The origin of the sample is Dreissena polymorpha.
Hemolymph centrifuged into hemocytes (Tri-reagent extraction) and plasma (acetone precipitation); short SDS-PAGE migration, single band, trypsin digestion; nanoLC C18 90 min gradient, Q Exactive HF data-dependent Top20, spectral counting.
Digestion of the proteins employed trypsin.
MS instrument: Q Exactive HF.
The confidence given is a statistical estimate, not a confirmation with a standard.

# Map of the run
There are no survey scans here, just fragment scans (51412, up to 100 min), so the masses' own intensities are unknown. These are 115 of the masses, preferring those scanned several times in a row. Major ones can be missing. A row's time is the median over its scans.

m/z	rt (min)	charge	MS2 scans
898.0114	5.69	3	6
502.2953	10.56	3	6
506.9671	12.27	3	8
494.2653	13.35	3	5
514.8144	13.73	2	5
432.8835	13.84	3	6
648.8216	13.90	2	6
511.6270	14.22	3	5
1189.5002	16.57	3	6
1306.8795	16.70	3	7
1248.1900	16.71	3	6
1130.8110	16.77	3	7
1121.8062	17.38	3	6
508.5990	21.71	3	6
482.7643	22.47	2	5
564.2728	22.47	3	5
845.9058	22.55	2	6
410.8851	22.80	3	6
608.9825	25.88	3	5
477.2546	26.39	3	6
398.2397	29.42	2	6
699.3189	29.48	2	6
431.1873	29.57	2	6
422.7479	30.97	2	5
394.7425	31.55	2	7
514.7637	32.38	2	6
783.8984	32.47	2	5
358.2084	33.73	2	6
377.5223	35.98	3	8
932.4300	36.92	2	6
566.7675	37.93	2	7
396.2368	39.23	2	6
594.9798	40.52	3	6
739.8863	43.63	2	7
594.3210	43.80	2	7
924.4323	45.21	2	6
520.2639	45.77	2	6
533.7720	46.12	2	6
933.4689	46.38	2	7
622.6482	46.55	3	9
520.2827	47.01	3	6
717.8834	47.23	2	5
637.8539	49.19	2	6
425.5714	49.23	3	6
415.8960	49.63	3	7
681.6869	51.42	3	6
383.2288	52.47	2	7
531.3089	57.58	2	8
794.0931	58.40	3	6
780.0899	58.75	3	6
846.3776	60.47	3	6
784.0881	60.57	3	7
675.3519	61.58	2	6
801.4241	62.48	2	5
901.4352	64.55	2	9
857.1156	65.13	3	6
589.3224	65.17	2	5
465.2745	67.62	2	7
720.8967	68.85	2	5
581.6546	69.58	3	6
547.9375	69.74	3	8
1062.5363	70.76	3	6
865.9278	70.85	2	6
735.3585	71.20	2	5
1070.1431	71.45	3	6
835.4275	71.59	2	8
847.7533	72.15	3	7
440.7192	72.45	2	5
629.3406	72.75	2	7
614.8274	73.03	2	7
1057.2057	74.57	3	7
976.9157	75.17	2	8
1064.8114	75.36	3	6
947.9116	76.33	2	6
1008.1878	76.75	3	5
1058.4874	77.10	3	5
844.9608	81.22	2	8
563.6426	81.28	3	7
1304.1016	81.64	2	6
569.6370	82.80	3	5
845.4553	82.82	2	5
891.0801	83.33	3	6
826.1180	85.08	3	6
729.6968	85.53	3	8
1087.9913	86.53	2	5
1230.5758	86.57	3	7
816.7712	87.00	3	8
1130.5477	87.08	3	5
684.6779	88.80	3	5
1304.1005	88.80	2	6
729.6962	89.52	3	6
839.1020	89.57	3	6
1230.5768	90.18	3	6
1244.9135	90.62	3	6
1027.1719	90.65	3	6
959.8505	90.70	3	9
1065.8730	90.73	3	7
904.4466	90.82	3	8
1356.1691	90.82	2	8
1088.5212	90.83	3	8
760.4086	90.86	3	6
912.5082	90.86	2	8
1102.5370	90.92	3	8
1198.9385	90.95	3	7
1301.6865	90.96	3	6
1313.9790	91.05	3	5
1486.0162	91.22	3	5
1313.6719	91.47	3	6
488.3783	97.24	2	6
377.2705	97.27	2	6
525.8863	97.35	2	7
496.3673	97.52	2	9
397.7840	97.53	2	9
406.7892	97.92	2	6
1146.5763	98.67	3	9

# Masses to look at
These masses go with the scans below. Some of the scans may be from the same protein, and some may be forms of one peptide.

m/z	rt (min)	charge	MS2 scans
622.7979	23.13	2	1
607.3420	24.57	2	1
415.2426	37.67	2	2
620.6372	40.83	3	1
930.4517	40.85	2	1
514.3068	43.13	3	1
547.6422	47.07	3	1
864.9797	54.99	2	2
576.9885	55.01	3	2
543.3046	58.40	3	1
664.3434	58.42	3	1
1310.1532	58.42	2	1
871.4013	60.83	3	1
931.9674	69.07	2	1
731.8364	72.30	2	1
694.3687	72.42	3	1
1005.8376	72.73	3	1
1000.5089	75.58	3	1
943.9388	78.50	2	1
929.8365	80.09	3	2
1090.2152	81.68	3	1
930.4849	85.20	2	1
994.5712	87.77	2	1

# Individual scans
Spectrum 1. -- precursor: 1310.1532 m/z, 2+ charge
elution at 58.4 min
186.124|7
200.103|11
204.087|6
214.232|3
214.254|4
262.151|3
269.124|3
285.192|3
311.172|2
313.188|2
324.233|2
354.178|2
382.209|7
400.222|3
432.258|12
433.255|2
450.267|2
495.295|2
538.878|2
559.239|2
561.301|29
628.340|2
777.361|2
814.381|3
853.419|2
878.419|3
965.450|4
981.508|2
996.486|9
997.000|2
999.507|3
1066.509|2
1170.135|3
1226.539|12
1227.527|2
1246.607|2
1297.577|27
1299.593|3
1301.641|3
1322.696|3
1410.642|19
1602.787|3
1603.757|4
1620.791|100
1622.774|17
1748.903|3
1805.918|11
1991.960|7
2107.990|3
Fragment ions:
262.151,y2 +SR
432.258,y4 +GI
561.301,y5 +E
777.361,y7 +TD
878.419,y8 +T
965.450,y9 +S
1066.509,y10 +T
1226.539,y11 +C(cam)
1297.577,y12 +A
1410.642,y13 +I
1620.791,y15 +PI
1748.903,y16 +K
1805.918,y17 +G
1991.960,y19 +GE
996.486,y19++
200.103,b3 +GAA
313.188,b4 +L
400.222,b5 +S
628.340,b7 +LD
814.381,b9 +GE
999.507,b11 +GK
1602.787,y15-H2O
1603.757,y15-NH3
382.209,b5-H2O
495.295,b6-H2O
853.419,b10-H2O
981.508,b11-H2O
285.192,a4
1301.641,precursor-NH3++
186.124,int. GK
Assignment: GAALSLDGEGKPIIAC(cam)TSTTDEGISR - confident
Source protein: Acetyl-CoA hydrolase (DPMN_118906, A0A9D4JRH9)

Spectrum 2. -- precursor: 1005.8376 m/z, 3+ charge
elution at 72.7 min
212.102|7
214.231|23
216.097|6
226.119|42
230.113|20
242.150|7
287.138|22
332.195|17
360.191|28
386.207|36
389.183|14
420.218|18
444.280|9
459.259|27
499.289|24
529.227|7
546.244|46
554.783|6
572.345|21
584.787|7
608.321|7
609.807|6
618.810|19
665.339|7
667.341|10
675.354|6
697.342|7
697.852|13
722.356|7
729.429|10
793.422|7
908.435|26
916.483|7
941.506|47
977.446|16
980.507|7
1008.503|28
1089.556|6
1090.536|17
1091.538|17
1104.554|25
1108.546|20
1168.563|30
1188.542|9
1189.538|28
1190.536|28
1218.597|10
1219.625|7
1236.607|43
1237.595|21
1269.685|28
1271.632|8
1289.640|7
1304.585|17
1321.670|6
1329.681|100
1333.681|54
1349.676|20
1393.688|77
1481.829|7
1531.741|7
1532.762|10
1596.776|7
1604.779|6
Fragment ions:
420.218,y4
793.422,y7 +M(ox)IL
1168.563,y10 +YPD
584.787,y10++
1393.688,y12 +PQ
697.342,y12++
608.321,b6
665.339,b7 +G
722.356,b8 +G
908.435,b9 +W
1108.546,b11 +VT
554.783,b11++
1236.607,b12 +Q
618.810,b12++
1349.676,b13 +I
675.354,b13++
729.429,y7-CH4SO
941.506,y9-CH4SO
1329.681,y12-CH4SO
1090.536,b11-H2O
1091.538,b11-NH3
1218.597,b12-H2O
609.807,b12-H2O++
1289.640,b24-H2O++
389.183,int. PQY
Assignment: ATLQGHGGWVTQIATTPQYPDM(ox)ILSASR - fairly confident
Source protein: Small ribosomal subunit protein RACK1 (DPMN_025472, A0A9D4LPD0)

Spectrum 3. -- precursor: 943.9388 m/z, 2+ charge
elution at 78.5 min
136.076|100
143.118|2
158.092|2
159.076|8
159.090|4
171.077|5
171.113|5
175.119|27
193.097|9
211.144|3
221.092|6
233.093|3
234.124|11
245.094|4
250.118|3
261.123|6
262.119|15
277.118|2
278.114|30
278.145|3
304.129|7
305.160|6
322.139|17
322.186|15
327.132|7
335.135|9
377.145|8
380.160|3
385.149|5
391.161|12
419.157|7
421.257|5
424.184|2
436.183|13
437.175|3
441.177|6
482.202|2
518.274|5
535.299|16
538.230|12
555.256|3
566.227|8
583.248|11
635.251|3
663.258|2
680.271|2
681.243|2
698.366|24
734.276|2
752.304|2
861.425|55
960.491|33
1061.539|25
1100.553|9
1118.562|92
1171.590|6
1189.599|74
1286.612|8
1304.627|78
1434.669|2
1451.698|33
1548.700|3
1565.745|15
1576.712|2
Fragment ions:
175.119,y1 +R
322.186,y2 +F
421.257,y3 +V
535.299,y4 +N
698.366,y5 +Y
861.425,y6 +Y
960.491,y7 +V
1061.539,y8 +T
1118.562,y9 +G
1189.599,y10 +A
1304.627,y11 +D
1451.698,y12 +F
1565.745,y13 +N
159.076,b2 +TG
322.139,b3 +Y
436.183,b4 +N
583.248,b5 +F
158.092,y1-NH3
305.160,y2-NH3
518.274,y4-NH3
1100.553,y9-H2O
1171.590,y10-H2O
1286.612,y11-H2O
1434.669,y12-NH3
1548.700,y13-NH3
304.129,b3-H2O
419.157,b4-NH3
566.227,b5-NH3
680.271,b6-H2O
681.243,b6-NH3
555.256,a5
193.097,int. GY-CO
221.092,int. GY
234.124,int. NF-CO
250.118,int. YN-CO
262.119,int. NF
278.114,int. YN
327.132,int. YY
335.135,int. GYN
377.145,int. NFD
391.161,int. FDAG
441.177,int. YYN
482.202,int. GYNF
136.076,immonium Y
Assignment: TGYNFDAGTVYYNVFR - confident
Source protein: ATP synthase subunit gamma (DPMN_016351, A0A9D4N9K0)

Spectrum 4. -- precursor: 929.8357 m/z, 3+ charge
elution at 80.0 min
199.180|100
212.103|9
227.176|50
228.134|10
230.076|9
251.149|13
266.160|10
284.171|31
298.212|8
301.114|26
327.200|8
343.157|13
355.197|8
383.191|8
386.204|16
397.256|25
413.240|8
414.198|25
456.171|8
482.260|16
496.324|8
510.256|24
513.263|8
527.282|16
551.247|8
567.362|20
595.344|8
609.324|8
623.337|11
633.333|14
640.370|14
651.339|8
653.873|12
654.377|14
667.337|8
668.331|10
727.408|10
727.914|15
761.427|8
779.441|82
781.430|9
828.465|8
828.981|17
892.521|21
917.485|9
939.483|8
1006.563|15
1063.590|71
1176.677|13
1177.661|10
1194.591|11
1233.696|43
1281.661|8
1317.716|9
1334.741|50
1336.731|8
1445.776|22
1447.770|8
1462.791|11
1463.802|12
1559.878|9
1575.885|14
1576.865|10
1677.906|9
Fragment ions:
284.171,y2 +HK
397.256,y3 +L
496.324,y4 +V
567.362,y5 +A
779.441,y7 +PD
892.521,y8 +L
1006.563,y9 +N
1063.590,y10 +G
1176.677,y11 +I
1233.696,y12 +G
1334.741,y13 +T
1462.791,y14 +Q
1575.885,y15 +L
227.176,b2 +LI
298.212,b3 +A
413.240,b4 +D
527.282,b5 +N
640.370,b6 +L
266.160,y2-H2O
761.427,y7-H2O
1317.716,y13-NH3
1445.776,y14-NH3
510.256,b5-NH3
623.337,b6-NH3
1194.591,b12-H2O
199.180,a2
228.134,int. NL
230.076,int. DN
251.149,int. LH
301.114,int. ADN
327.200,int. NLV
383.191,int. PDAV
414.198,int. IADN
633.333,int. PDAVLH
1463.802,y14 iso1
Assignment: LIADNLVEDGATLQTGIGNLPDAVLHK - confident
Source protein: Acetyl-CoA hydrolase (DPMN_118906, A0A9D4JRH9)

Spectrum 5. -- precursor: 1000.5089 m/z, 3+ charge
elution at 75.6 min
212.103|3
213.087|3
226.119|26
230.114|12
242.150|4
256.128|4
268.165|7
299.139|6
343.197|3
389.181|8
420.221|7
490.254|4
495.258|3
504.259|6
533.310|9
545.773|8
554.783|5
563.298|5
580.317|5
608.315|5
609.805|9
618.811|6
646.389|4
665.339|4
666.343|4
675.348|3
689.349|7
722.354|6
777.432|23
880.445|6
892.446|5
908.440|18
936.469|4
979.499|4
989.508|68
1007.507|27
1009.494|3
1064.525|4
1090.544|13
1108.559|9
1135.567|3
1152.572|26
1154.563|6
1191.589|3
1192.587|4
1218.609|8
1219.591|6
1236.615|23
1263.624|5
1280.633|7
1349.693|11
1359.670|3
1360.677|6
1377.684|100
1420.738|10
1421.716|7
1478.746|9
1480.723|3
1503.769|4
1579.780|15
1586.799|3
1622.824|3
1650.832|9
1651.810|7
Against scan 2, this peptide measures about 15.99 Da lighter. The peaks in common include that scan's b9, b11, b11++, b12, b12++, b13, b13++ and y4. Moved by the same mass, divided by the ion's charge: scan 2's y7 to 777.432, y10 to 1152.572, y12 to 1377.684, y12++ to 689.349.
Fragment ions:
420.221,y4
533.310,y5 +L
646.389,y6 +I
777.432,y7 +M
892.446,y8 +D
989.508,y9 +P
495.258,y9++
1152.572,y10 +Y
1280.633,y11 +Q
1377.684,y12 +P
689.349,y12++
1478.746,y13 +T
1579.780,y14 +T
1650.832,y15 +A
608.315,b6
665.339,b7 +G
722.354,b8 +G
908.440,b9 +W
1007.507,b10 +V
504.259,b10++
1108.559,b11 +T
554.783,b11++
1236.615,b12 +Q
618.811,b12++
1349.693,b13 +I
675.348,b13++
1420.738,b14 +A
1622.824,b16 +TT
1359.670,y12-H2O
268.165,b3-H2O
1090.544,b11-H2O
545.773,b11-H2O++
1218.609,b12-H2O
1219.591,b12-NH3
609.805,b12-H2O++
666.343,b13-H2O++
1503.769,b15-H2O
580.317,a6
880.445,a9
212.103,int. TQ-H2O
213.087,int. PD
226.119,int. PQ
230.114,int. TQ
242.150,int. LQ
343.197,int. TLQ
389.181,int. PQY
Assignment: ATLQGHGGWVTQIATTPQYPDMILSASR - confident
Source protein: Small ribosomal subunit protein RACK1 (DPMN_025472, A0A9D4LPD0)

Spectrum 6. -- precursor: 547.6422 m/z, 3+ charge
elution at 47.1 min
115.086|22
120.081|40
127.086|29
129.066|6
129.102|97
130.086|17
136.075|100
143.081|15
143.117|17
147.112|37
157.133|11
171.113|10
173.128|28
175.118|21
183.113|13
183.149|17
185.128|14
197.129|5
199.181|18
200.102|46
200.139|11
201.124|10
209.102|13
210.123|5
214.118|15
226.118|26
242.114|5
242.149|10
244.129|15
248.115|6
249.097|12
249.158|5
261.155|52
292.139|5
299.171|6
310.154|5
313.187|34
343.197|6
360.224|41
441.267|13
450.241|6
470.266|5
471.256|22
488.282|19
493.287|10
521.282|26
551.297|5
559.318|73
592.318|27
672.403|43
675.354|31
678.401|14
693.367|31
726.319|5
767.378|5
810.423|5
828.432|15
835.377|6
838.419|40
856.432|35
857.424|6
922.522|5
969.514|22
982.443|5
Fragment ions:
147.112,y1 +K
261.155,y2 +N
360.224,y3 +V
488.282,y4 +Q
559.318,y5 +A
672.403,y6 +I
143.081,b2 +AA
521.282,b5 +IQH
592.318,b6 +A
693.367,b7 +T
856.432,b8 +Y
969.514,b9 +I
129.102,y1-H2O
130.086,y1-NH3
244.129,y2-NH3
343.197,y3-NH3
471.256,y4-NH3
675.354,b7-H2O
838.419,b8-H2O
115.086,a2
493.287,a5
828.432,a8
157.133,int. AI-CO
185.128,int. AI
200.102,int. AQ
209.102,int. HA
214.118,int. VN
242.149,int. IQ
299.171,int. AQV
313.187,int. AIQ
136.075,immonium Y
Assignment: AAIQHATYIIAQVNK - confident
Source protein: Acetyl-CoA hydrolase (DPMN_118906, A0A9D4JRH9)

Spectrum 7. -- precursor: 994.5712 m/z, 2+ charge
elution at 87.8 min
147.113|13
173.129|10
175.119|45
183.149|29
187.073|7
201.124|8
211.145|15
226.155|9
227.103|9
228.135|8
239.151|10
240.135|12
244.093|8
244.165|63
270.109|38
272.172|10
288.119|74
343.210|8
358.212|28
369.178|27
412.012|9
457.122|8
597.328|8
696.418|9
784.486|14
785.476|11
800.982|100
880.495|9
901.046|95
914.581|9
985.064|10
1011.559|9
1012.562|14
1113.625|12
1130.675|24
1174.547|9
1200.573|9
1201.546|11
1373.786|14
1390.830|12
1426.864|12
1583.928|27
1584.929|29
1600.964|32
Fragment ions:
175.119,y1 +R
1130.675,y9
1390.830,y11 +FL
1600.964,y13 +PI
800.982,y13++
901.046,y15++ +TV
187.073,b2 +AD
288.119,b3 +T
597.328,b6 +VPI
784.486,y6-NH3
1373.786,y11-NH3
1583.928,y13-NH3
270.109,b3-H2O
369.178,b4-H2O
985.064,precursor-H2O++
173.129,int. TV-CO
183.149,int. PI-CO
201.124,int. TV
211.145,int. PI
358.212,int. PIF
1584.929,y13-NH3 iso1
Assignment: ADTVPIFLSEIPLLFRR with an M+1 precursor - fairly confident
Source protein: Acetyl-CoA hydrolase (DPMN_118906, A0A9D4JRH9)

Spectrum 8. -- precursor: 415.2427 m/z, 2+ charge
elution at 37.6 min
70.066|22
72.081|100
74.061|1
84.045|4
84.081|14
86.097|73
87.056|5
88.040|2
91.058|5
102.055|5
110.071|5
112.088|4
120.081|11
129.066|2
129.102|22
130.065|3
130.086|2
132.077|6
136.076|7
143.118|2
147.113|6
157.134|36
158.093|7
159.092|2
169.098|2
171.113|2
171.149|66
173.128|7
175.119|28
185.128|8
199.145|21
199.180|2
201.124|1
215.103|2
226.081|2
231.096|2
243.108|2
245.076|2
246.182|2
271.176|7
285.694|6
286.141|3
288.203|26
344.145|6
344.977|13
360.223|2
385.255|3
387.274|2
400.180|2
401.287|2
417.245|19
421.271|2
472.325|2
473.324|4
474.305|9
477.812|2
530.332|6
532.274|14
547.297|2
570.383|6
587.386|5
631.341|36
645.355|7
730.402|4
Fragment ions:
175.119,y1 +R
288.203,y2 +L
417.245,y3 +E
532.274,y4 +D
631.341,y5 +V
730.402,y6 +V
199.145,b2 +VV
158.093,y1-NH3
271.176,y2-NH3
171.149,a2
215.103,int. VD
245.076,int. DE
344.145,int. VDE
72.081,immonium V
84.045,immonium E-H2O
86.097,immonium L/I
88.040,immonium D
102.055,immonium E
112.088,immonium R-NH3
Assignment: VVVDELR - confident
Source protein: Small ribosomal subunit protein RACK1 (DPMN_025472, A0A9D4LPD0)

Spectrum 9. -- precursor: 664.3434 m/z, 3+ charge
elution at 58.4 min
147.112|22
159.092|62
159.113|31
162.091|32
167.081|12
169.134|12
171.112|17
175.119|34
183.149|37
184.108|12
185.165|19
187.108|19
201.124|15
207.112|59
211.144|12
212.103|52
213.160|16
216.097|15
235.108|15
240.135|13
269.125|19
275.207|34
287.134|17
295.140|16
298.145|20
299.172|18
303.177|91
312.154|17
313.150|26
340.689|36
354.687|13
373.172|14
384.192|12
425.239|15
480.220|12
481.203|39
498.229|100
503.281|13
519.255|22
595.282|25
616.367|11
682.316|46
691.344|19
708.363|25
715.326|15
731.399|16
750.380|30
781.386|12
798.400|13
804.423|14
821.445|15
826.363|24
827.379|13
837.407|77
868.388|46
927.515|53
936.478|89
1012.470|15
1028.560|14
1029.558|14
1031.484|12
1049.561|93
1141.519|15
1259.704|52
Fragment ions:
147.112,y1 +K
275.207,y2 +K
750.380,y6
837.407,y7 +S
936.478,y8 +V
1049.561,y9 +I
1259.704,y11 +PI
235.108,b2 +FS
187.108,y3-NH3++
821.445,y15-H2O++
207.112,a2
269.125,int. NTA-H2O
287.134,int. NTA
295.140,int. PNT-H2O
313.150,int. PNT
498.229,int. PNTAN
595.282,int. PNTANP
159.092,immonium W
Assignment: FSPNTANPIIVSSSWDKK - fairly confident
Source protein: Small ribosomal subunit protein RACK1 (DPMN_025472, A0A9D4LPD0)

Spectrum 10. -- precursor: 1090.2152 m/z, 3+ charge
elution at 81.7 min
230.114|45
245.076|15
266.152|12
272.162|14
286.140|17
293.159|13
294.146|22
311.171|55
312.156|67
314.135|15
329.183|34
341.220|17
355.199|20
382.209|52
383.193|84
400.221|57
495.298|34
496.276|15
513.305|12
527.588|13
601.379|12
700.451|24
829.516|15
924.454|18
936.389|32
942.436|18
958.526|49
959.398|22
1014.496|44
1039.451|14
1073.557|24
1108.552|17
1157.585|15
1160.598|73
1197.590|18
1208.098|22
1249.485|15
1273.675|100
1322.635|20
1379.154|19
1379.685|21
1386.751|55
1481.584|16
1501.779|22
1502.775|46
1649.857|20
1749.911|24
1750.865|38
Fragment ions:
601.379,y5
700.451,y6 +V
958.526,y8 +EE
1073.557,y9 +D
1160.598,y10 +S
1273.675,y11 +L
1386.751,y12 +I
1501.779,y13 +D
1749.911,y15 +TF
1014.496,y17++ +YD
230.114,b2 +QT
329.183,b3 +V
400.221,b4 +A
513.305,b5 +I
924.454,y16-NH3++
311.171,b3-H2O
312.156,b3-NH3
382.209,b4-H2O
383.193,b4-NH3
495.298,b5-H2O
496.276,b5-NH3
245.076,int. DE
272.162,int. TVA
286.140,int. GID
341.220,int. ILN
Assignment: QTVAILNDTGIDYDTFDILSDEEVRQGLK - confident
Source protein: Thioredoxin domain-containing protein (DPMN_067143, A0A9D4BTD9)

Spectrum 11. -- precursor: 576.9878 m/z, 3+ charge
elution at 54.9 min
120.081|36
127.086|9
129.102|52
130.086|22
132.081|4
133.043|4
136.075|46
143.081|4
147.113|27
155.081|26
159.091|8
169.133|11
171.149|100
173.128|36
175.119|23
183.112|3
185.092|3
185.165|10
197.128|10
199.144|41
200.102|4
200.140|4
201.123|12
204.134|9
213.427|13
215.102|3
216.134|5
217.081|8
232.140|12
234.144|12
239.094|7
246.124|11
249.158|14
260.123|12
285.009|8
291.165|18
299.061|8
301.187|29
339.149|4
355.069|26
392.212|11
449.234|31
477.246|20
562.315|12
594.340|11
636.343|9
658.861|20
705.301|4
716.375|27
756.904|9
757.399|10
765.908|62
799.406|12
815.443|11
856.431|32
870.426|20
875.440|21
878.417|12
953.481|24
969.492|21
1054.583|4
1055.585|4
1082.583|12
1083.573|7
Fragment ions:
147.113,y1 +K
234.144,y2 +S
291.165,y3 +G
392.212,y4 +T
449.234,y5 +G
562.315,y6 +I
594.340,y11++
658.861,y12++ +E
716.375,y13++ +D
765.908,y14++ +V
815.443,y15++ +V
199.144,b2 +VV
129.102,y1-H2O
130.086,y1-NH3
216.134,y2-H2O
756.904,y14-H2O++
757.399,y14-NH3++
171.149,a2
Assignment: VVVDELRQEVIGTGSK - confident
Source protein: Small ribosomal subunit protein RACK1 (DPMN_025472, A0A9D4LPD0)

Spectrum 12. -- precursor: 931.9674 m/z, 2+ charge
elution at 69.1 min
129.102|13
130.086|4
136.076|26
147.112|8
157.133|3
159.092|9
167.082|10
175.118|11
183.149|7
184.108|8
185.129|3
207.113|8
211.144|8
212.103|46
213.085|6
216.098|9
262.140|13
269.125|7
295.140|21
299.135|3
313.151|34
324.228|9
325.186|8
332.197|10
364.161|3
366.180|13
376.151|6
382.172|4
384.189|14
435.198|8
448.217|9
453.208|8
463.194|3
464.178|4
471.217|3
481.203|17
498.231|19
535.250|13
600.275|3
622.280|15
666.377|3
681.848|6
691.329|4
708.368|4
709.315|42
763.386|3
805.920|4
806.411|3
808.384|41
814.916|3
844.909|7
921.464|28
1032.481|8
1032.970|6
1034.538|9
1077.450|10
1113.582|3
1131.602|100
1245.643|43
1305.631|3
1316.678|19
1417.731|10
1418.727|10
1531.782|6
Against scan 9, this peptide measures about 128.09 Da lighter. Recurring here: that scan's y1. Shifted by that mass: that scan's y6 to 622.280 (y5 here), y7 to 709.315 (y6 here), y8 to 808.384 (y7 here), y9 to 921.464 (y8 here), y11 to 1131.602 (y10 here).
Fragment ions:
147.112,y1 +K
262.140,y2 +D
448.217,y3 +W
535.250,y4 +S
622.280,y5 +S
709.315,y6 +S
808.384,y7 +V
921.464,y8 +I
1131.602,y10 +PI
1245.643,y11 +N
1316.678,y12 +A
1417.731,y13 +T
1531.782,y14 +N
814.916,y15++ +P
129.102,y1-H2O
130.086,y1-NH3
1113.582,y10-H2O
806.411,y15-NH3++
600.275,b6-H2O
207.113,a2
183.149,int. PI-CO
184.108,int. PN-CO
211.144,int. PI
212.103,int. PN
216.098,int. NT
295.140,int. PNT-H2O
299.135,int. SPN
313.151,int. PNT
324.228,int. PII
325.186,int. NPI
384.189,int. PNTA
498.231,int. PNTAN
159.092,immonium W
1418.727,y13 iso1
Assignment: FSPNTANPIIVSSSWDK - confident
Source protein: Small ribosomal subunit protein RACK1 (DPMN_025472, A0A9D4LPD0)

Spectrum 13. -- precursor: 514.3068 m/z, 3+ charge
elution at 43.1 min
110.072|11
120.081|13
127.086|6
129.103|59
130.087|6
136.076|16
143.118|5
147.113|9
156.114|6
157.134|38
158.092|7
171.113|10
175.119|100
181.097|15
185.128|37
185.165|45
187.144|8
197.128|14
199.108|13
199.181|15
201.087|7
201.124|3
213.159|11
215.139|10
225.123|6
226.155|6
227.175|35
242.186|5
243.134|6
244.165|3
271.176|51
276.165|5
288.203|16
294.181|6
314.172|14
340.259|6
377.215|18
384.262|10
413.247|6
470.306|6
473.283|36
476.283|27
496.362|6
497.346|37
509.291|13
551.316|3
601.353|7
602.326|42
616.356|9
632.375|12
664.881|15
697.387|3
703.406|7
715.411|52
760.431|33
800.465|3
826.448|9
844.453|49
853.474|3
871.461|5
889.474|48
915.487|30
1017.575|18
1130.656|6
Fragment ions:
175.119,y1 +R
276.165,y2 +T
377.215,y3 +T
476.283,y4 +V
632.375,y6 +GV
703.406,y7 +A
760.431,y8 +G
889.474,y9 +E
1017.575,y10 +K
509.291,y10++
1130.656,y11 +L
616.356,y12++ +T
664.881,y13++ +P
213.159,b2 +IV
158.092,y1-NH3
871.461,y9-H2O
185.165,a2
Assignment: IVPTLKEGAGVVTTR - confident
Source protein: Acetyl-CoA hydrolase (DPMN_118906, A0A9D4JRH9)
Probably co-isolated: LAELEGQLR (2+, m/z 514.79): b2 185.128, y2 288.203, b3 314.172, y4 473.283, y5 602.326, y6 715.411, y7 844.453, y8 915.487

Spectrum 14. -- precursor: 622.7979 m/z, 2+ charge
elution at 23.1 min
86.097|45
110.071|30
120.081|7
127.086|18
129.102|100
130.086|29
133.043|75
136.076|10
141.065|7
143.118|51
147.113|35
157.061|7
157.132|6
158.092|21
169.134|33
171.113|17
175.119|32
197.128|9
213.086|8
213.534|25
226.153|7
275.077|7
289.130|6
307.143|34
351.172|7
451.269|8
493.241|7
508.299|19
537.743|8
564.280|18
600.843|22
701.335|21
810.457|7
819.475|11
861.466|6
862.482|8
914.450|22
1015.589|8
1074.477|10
Fragment ions:
147.113,y1 +K
307.143,y2 +C(cam)
493.241,y4 +SV
564.280,y5 +A
701.335,y6 +H
351.172,y6++
914.450,y9 +GGV
1074.477,y10 +C(cam)
537.743,y10++
171.113,b2 +GL
129.102,y1-H2O
130.086,y1-NH3
289.130,y2-H2O
143.118,a2
86.097,immonium L/I
110.071,immonium H
133.043,immonium C(cam)
Assignment: GLC(cam)GGVHASVC(cam)K - confident
Source protein: ATP synthase subunit gamma (DPMN_016351, A0A9D4N9K0)

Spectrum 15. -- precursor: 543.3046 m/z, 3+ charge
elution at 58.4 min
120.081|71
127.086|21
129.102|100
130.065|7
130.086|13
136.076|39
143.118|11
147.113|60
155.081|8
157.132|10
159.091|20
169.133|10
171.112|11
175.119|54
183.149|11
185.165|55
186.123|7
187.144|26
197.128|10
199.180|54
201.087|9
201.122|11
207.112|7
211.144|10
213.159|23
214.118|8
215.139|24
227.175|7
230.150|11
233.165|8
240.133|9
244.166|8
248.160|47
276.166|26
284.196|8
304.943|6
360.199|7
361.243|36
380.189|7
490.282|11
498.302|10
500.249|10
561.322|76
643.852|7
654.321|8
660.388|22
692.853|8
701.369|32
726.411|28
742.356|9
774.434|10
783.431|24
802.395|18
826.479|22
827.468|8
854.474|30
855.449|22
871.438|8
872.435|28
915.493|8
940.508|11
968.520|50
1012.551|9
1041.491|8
Fragment ions:
147.113,y1 +K
248.160,y2 +T
361.243,y3 +L
490.282,y4 +E
561.322,y5 +A
660.388,y6 +V
774.434,y7 +N
643.852,y12++
701.369,y13++ +D
227.175,b2 +LL
498.302,b4 +DR
726.411,b6 +LD
783.431,b7 +G
854.474,b8 +A
968.520,b9 +N
129.102,y1-H2O
130.086,y1-NH3
230.150,y2-H2O
827.468,y8-H2O
692.853,y13-NH3++
199.180,a2
826.479,a8
143.118,int. VA-CO
171.112,int. VA
186.123,int. NV-CO
187.144,int. LT-CO
197.128,int. LT-H2O
201.087,int. AE
214.118,int. NV
215.139,int. LT
Assignment: LLDRLDGANVAELTK - confident
Source protein: Thioredoxin domain-containing protein (DPMN_067143, A0A9D4BTD9)

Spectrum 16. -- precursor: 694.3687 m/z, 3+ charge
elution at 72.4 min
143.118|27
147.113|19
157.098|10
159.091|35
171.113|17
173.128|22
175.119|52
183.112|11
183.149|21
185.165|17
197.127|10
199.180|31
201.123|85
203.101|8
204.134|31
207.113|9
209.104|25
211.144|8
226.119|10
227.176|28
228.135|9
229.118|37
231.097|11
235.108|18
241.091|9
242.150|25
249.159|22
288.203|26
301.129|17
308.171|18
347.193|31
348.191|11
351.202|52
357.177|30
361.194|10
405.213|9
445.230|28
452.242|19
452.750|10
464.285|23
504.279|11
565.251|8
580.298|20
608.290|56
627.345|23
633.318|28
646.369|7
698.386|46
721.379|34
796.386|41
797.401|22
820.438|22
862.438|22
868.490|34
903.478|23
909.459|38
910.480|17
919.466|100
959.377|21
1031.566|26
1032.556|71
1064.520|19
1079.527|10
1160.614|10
Fragment ions:
147.113,y1 +K
204.134,y2 +G
351.202,y3 +F
464.285,y4 +L
627.345,y5 +Y
698.386,y6 +A
868.490,y8 +GI
1031.566,y9 +Y
1160.614,y10 +E
209.104,b2 +AH
308.171,b3 +V
445.230,b4 +H
608.290,b5 +Y
721.379,b6 +I
361.194,b6++
820.438,b7 +V
903.478,b8-H2O
452.242,b8-H2O++
580.298,a5
242.150,int. GIA
348.191,int. IAY
405.213,int. YGIA
Assignment: AHVHYIVTEYGIAYLFGK - confident
Source protein: Acetyl-CoA hydrolase (DPMN_118906, A0A9D4JRH9)

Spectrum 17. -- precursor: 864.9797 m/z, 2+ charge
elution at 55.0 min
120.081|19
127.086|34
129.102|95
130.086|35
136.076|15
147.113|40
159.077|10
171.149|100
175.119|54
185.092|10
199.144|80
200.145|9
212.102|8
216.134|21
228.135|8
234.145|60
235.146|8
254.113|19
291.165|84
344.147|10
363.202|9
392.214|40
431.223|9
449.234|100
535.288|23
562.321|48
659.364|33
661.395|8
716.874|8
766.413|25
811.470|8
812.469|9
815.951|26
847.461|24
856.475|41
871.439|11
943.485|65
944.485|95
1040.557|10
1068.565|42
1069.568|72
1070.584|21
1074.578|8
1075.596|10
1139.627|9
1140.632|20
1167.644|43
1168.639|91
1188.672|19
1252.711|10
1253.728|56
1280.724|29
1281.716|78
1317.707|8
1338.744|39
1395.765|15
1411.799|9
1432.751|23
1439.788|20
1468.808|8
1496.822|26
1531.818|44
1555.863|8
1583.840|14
Same neutral mass as scan 11, in a different charge state and at about the same time. Recurring here: scan 11's b2, y1, y2, y3, y4, y5 and y6.
Fragment ions:
147.113,y1 +K
234.145,y2 +S
291.165,y3 +G
392.214,y4 +T
449.234,y5 +G
562.321,y6 +I
661.395,y7 +V
1074.578,y10 +RQE
199.144,b2 +VV
811.470,b7
1068.565,b9 +QE
1167.644,b10 +V
1280.724,b11 +I
129.102,y1-H2O
130.086,y1-NH3
216.134,y2-H2O
431.223,y5-H2O
171.149,a2
856.475,precursor-NH3++
344.147,int. VDE
200.145,b2 iso1
Assignment: VVVDELRQEVIGTGSK - confident
Source protein: Small ribosomal subunit protein RACK1 (DPMN_025472, A0A9D4LPD0)

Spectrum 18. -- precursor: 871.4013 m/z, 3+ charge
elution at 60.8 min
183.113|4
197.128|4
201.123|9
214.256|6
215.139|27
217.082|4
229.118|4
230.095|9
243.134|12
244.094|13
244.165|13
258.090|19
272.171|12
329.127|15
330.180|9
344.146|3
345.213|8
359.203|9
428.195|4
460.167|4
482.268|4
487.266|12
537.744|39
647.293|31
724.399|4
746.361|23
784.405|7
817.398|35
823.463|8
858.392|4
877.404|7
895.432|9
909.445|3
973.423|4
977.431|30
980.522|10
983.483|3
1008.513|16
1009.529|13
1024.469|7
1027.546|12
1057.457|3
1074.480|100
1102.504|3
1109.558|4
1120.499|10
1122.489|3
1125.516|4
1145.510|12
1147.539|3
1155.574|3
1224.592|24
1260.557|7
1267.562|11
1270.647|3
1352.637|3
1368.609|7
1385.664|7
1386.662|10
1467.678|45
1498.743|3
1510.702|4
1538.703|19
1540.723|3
Fragment ions:
272.171,y2 +PR
359.203,y3 +S
1155.574,y9
1024.469,y18-NH3++
Assignment: LGDFDGSSQVSSNYSHERMRSPR - doubtful

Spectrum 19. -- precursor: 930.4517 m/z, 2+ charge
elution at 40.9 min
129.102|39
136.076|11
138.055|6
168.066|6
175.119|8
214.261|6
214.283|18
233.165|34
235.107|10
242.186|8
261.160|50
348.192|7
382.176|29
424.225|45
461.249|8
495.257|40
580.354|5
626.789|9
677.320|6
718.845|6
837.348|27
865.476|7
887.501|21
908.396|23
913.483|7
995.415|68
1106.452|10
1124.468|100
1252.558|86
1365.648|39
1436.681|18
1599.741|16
Fragment ions:
175.119,y1 +R
461.249,y4 +QSA
677.320,y6 +SE
837.348,y7 +C(cam)
908.396,y8 +A
995.415,y9 +S
1124.468,y10 +E
1252.558,y11 +K
626.789,y11++
1365.648,y12 +L
1436.681,y13 +A
718.845,y13++
1599.741,y14 +Y
261.160,b2 +IF
424.225,b3 +Y
495.257,b4 +A
865.476,b7 +LKE
1106.452,y10-H2O
233.165,a2
235.107,int. YA
242.186,int. LK
348.192,int. YAL
382.176,int. FYA
136.076,immonium Y
Assignment: IFYALKESAC(cam)SEQSAR - confident
Source protein: ATP synthase subunit gamma (DPMN_016351, A0A9D4N9K0)

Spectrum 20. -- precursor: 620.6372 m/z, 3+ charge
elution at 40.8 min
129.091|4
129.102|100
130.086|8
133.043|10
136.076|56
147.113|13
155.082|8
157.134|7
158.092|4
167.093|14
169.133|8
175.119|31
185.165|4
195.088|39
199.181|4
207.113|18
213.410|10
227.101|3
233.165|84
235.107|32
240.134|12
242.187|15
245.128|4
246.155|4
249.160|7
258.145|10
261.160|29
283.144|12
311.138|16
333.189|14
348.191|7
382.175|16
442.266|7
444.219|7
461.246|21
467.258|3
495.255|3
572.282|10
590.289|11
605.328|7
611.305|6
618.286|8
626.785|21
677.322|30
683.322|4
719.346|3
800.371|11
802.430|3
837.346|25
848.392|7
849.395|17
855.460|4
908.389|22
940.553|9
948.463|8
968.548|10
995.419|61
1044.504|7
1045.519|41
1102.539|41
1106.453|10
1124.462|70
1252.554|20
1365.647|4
The same neutral mass as scan 19, at another charge and at about the same time. The peaks in common include scan 19's y6, y7, y8, y9, y10, y11, y11++ and y12.
Fragment ions:
175.119,y1 +R
246.155,y2 +A
333.189,y3 +S
461.246,y4 +Q
590.289,y5 +E
677.322,y6 +S
837.346,y7 +C(cam)
908.389,y8 +A
995.419,y9 +S
1124.462,y10 +E
1252.554,y11 +K
626.785,y11++
1365.647,y12 +L
683.322,y12++
800.371,y14++ +YA
261.160,b2 +IF
495.255,b4 +YA
158.092,y1-NH3
444.219,y4-NH3
572.282,y5-H2O
1106.453,y10-H2O
233.165,a2
207.113,int. YA-CO
235.107,int. YA
240.134,int. KE-H2O
242.187,int. LK
258.145,int. KE
283.144,int. FY-CO
311.138,int. FY
348.191,int. YAL
382.175,int. FYA
442.266,int. ALKE
133.043,immonium C(cam)
136.076,immonium Y
Assignment: IFYALKESAC(cam)SEQSAR - confident
Source protein: ATP synthase subunit gamma (DPMN_016351, A0A9D4N9K0)

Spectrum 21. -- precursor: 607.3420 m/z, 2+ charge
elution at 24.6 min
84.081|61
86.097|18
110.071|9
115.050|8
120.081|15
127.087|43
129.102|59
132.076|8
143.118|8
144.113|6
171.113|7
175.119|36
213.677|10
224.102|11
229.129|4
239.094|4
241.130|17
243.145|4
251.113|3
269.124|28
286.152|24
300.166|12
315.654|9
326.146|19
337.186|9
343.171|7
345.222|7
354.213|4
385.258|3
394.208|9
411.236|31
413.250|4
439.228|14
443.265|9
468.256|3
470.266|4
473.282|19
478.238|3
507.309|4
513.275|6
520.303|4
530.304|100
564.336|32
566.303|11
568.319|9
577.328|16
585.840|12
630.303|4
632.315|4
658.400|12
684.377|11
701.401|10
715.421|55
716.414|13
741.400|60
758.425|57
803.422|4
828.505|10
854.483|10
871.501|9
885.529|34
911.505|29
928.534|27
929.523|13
Fragment ions: no assignments
Assignment: none found

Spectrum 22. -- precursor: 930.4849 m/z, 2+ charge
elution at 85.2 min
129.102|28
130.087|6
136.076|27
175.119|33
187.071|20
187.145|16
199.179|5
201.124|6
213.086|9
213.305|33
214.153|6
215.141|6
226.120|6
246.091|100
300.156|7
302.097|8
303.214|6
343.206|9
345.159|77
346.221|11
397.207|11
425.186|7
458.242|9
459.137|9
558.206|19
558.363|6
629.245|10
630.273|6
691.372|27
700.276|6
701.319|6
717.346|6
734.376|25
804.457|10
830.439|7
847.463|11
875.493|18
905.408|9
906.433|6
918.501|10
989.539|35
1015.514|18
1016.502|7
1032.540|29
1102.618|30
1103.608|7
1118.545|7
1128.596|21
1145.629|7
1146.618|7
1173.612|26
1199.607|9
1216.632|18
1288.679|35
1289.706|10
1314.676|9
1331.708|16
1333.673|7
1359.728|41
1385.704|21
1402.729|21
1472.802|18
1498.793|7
Fragment ions: no assignments
Assignment: no confident match

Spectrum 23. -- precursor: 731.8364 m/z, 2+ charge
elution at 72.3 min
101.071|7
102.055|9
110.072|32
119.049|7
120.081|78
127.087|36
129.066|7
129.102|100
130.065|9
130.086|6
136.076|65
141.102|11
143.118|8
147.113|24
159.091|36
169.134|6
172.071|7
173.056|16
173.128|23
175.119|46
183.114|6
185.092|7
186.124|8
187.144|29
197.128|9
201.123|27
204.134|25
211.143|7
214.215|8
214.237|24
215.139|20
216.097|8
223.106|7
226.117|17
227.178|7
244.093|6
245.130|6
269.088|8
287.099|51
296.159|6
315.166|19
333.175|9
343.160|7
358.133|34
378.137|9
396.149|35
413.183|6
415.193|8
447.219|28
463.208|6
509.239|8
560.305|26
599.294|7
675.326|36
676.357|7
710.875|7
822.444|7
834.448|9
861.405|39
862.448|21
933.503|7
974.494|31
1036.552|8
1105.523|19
Fragment ions:
147.113,y1 +K
204.134,y2 +G
333.175,y3 +E
447.219,y4 +N
560.305,y5 +L
675.326,y6 +D
861.405,y7 +W
974.494,y8 +L
1105.523,y9 +M
173.056,b2 +DG
287.099,b3 +N
358.133,b4 +A
129.102,y1-H2O
130.086,y1-NH3
186.124,y2-H2O
315.166,y3-H2O
269.088,b3-H2O
343.160,int. DLN
102.055,immonium E
159.091,immonium W
Assignment: DGNAMLWDLNEGK - confident
Source protein: Small ribosomal subunit protein RACK1 (DPMN_025472, A0A9D4LPD0)

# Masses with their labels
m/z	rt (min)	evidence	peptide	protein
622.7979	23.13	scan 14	GLC(cam)GGVHASVC(cam)K	ATP synthase subunit gamma (A0A9D4N9K0)
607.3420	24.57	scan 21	not assigned	-
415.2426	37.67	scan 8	VVVDELR	Small ribosomal subunit protein RACK1 (A0A9D4LPD0)
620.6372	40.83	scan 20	IFYALKESAC(cam)SEQSAR	ATP synthase subunit gamma (A0A9D4N9K0)
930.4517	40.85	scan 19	IFYALKESAC(cam)SEQSAR	ATP synthase subunit gamma (A0A9D4N9K0)
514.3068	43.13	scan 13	IVPTLKEGAGVVTTR	Acetyl-CoA hydrolase (A0A9D4JRH9)
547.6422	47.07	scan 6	AAIQHATYIIAQVNK	Acetyl-CoA hydrolase (A0A9D4JRH9)
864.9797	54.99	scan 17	VVVDELRQEVIGTGSK	Small ribosomal subunit protein RACK1 (A0A9D4LPD0)
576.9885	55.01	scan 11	VVVDELRQEVIGTGSK	Small ribosomal subunit protein RACK1 (A0A9D4LPD0)
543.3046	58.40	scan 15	LLDRLDGANVAELTK	Thioredoxin domain-containing protein (A0A9D4BTD9)
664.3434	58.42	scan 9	FSPNTANPIIVSSSWDKK	Small ribosomal subunit protein RACK1 (A0A9D4LPD0)
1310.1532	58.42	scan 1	GAALSLDGEGKPIIAC(cam)TSTTDEGISR	Acetyl-CoA hydrolase (A0A9D4JRH9)
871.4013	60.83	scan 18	LGDFDGSSQVSSNYSHERMRSPR (only a guess)	-
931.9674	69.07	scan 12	FSPNTANPIIVSSSWDK	Small ribosomal subunit protein RACK1 (A0A9D4LPD0)
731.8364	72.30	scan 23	DGNAMLWDLNEGK	Small ribosomal subunit protein RACK1 (A0A9D4LPD0)
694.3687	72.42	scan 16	AHVHYIVTEYGIAYLFGK	Acetyl-CoA hydrolase (A0A9D4JRH9)
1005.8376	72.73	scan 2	ATLQGHGGWVTQIATTPQYPDM(ox)ILSASR	Small ribosomal subunit protein RACK1 (A0A9D4LPD0)
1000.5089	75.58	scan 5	ATLQGHGGWVTQIATTPQYPDMILSASR	Small ribosomal subunit protein RACK1 (A0A9D4LPD0)
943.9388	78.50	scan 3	TGYNFDAGTVYYNVFR	ATP synthase subunit gamma (A0A9D4N9K0)
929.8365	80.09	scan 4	LIADNLVEDGATLQTGIGNLPDAVLHK	Acetyl-CoA hydrolase (A0A9D4JRH9)
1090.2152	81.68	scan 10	QTVAILNDTGIDYDTFDILSDEEVRQGLK	Thioredoxin domain-containing protein (A0A9D4BTD9)
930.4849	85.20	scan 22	not assigned	-
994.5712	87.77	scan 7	ADTVPIFLSEIPLLFRR with an M+1 precursor	Acetyl-CoA hydrolase (A0A9D4JRH9)

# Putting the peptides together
- Scans 1, 4, 6, 7, 13 and 16: 6 peptides of Acetyl-CoA hydrolase (DPMN_118906, A0A9D4JRH9). These scans cover residues 128-144, 176-190, 234-260 and 377-435 of its 470 residues.
- Scans 2, 5, 8, 9, 11, 12, 17 and 23: 6 peptides of Small ribosomal subunit protein RACK1 (DPMN_025472, A0A9D4LPD0). These scans cover residues 5-32, 152-169, 209-221 and 261-276 of its 314 residues.
- Scans 3, 14, 19 and 20: 3 peptides of ATP synthase subunit gamma (DPMN_016351, A0A9D4N9K0). These scans cover residues 95-106, 168-183 and 230-245 of its 289 residues.
- Scans 10 and 15: 2 peptides of Thioredoxin domain-containing protein (DPMN_067143, A0A9D4BTD9). These scans cover residues 88-102 and 259-287 of its 328 residues.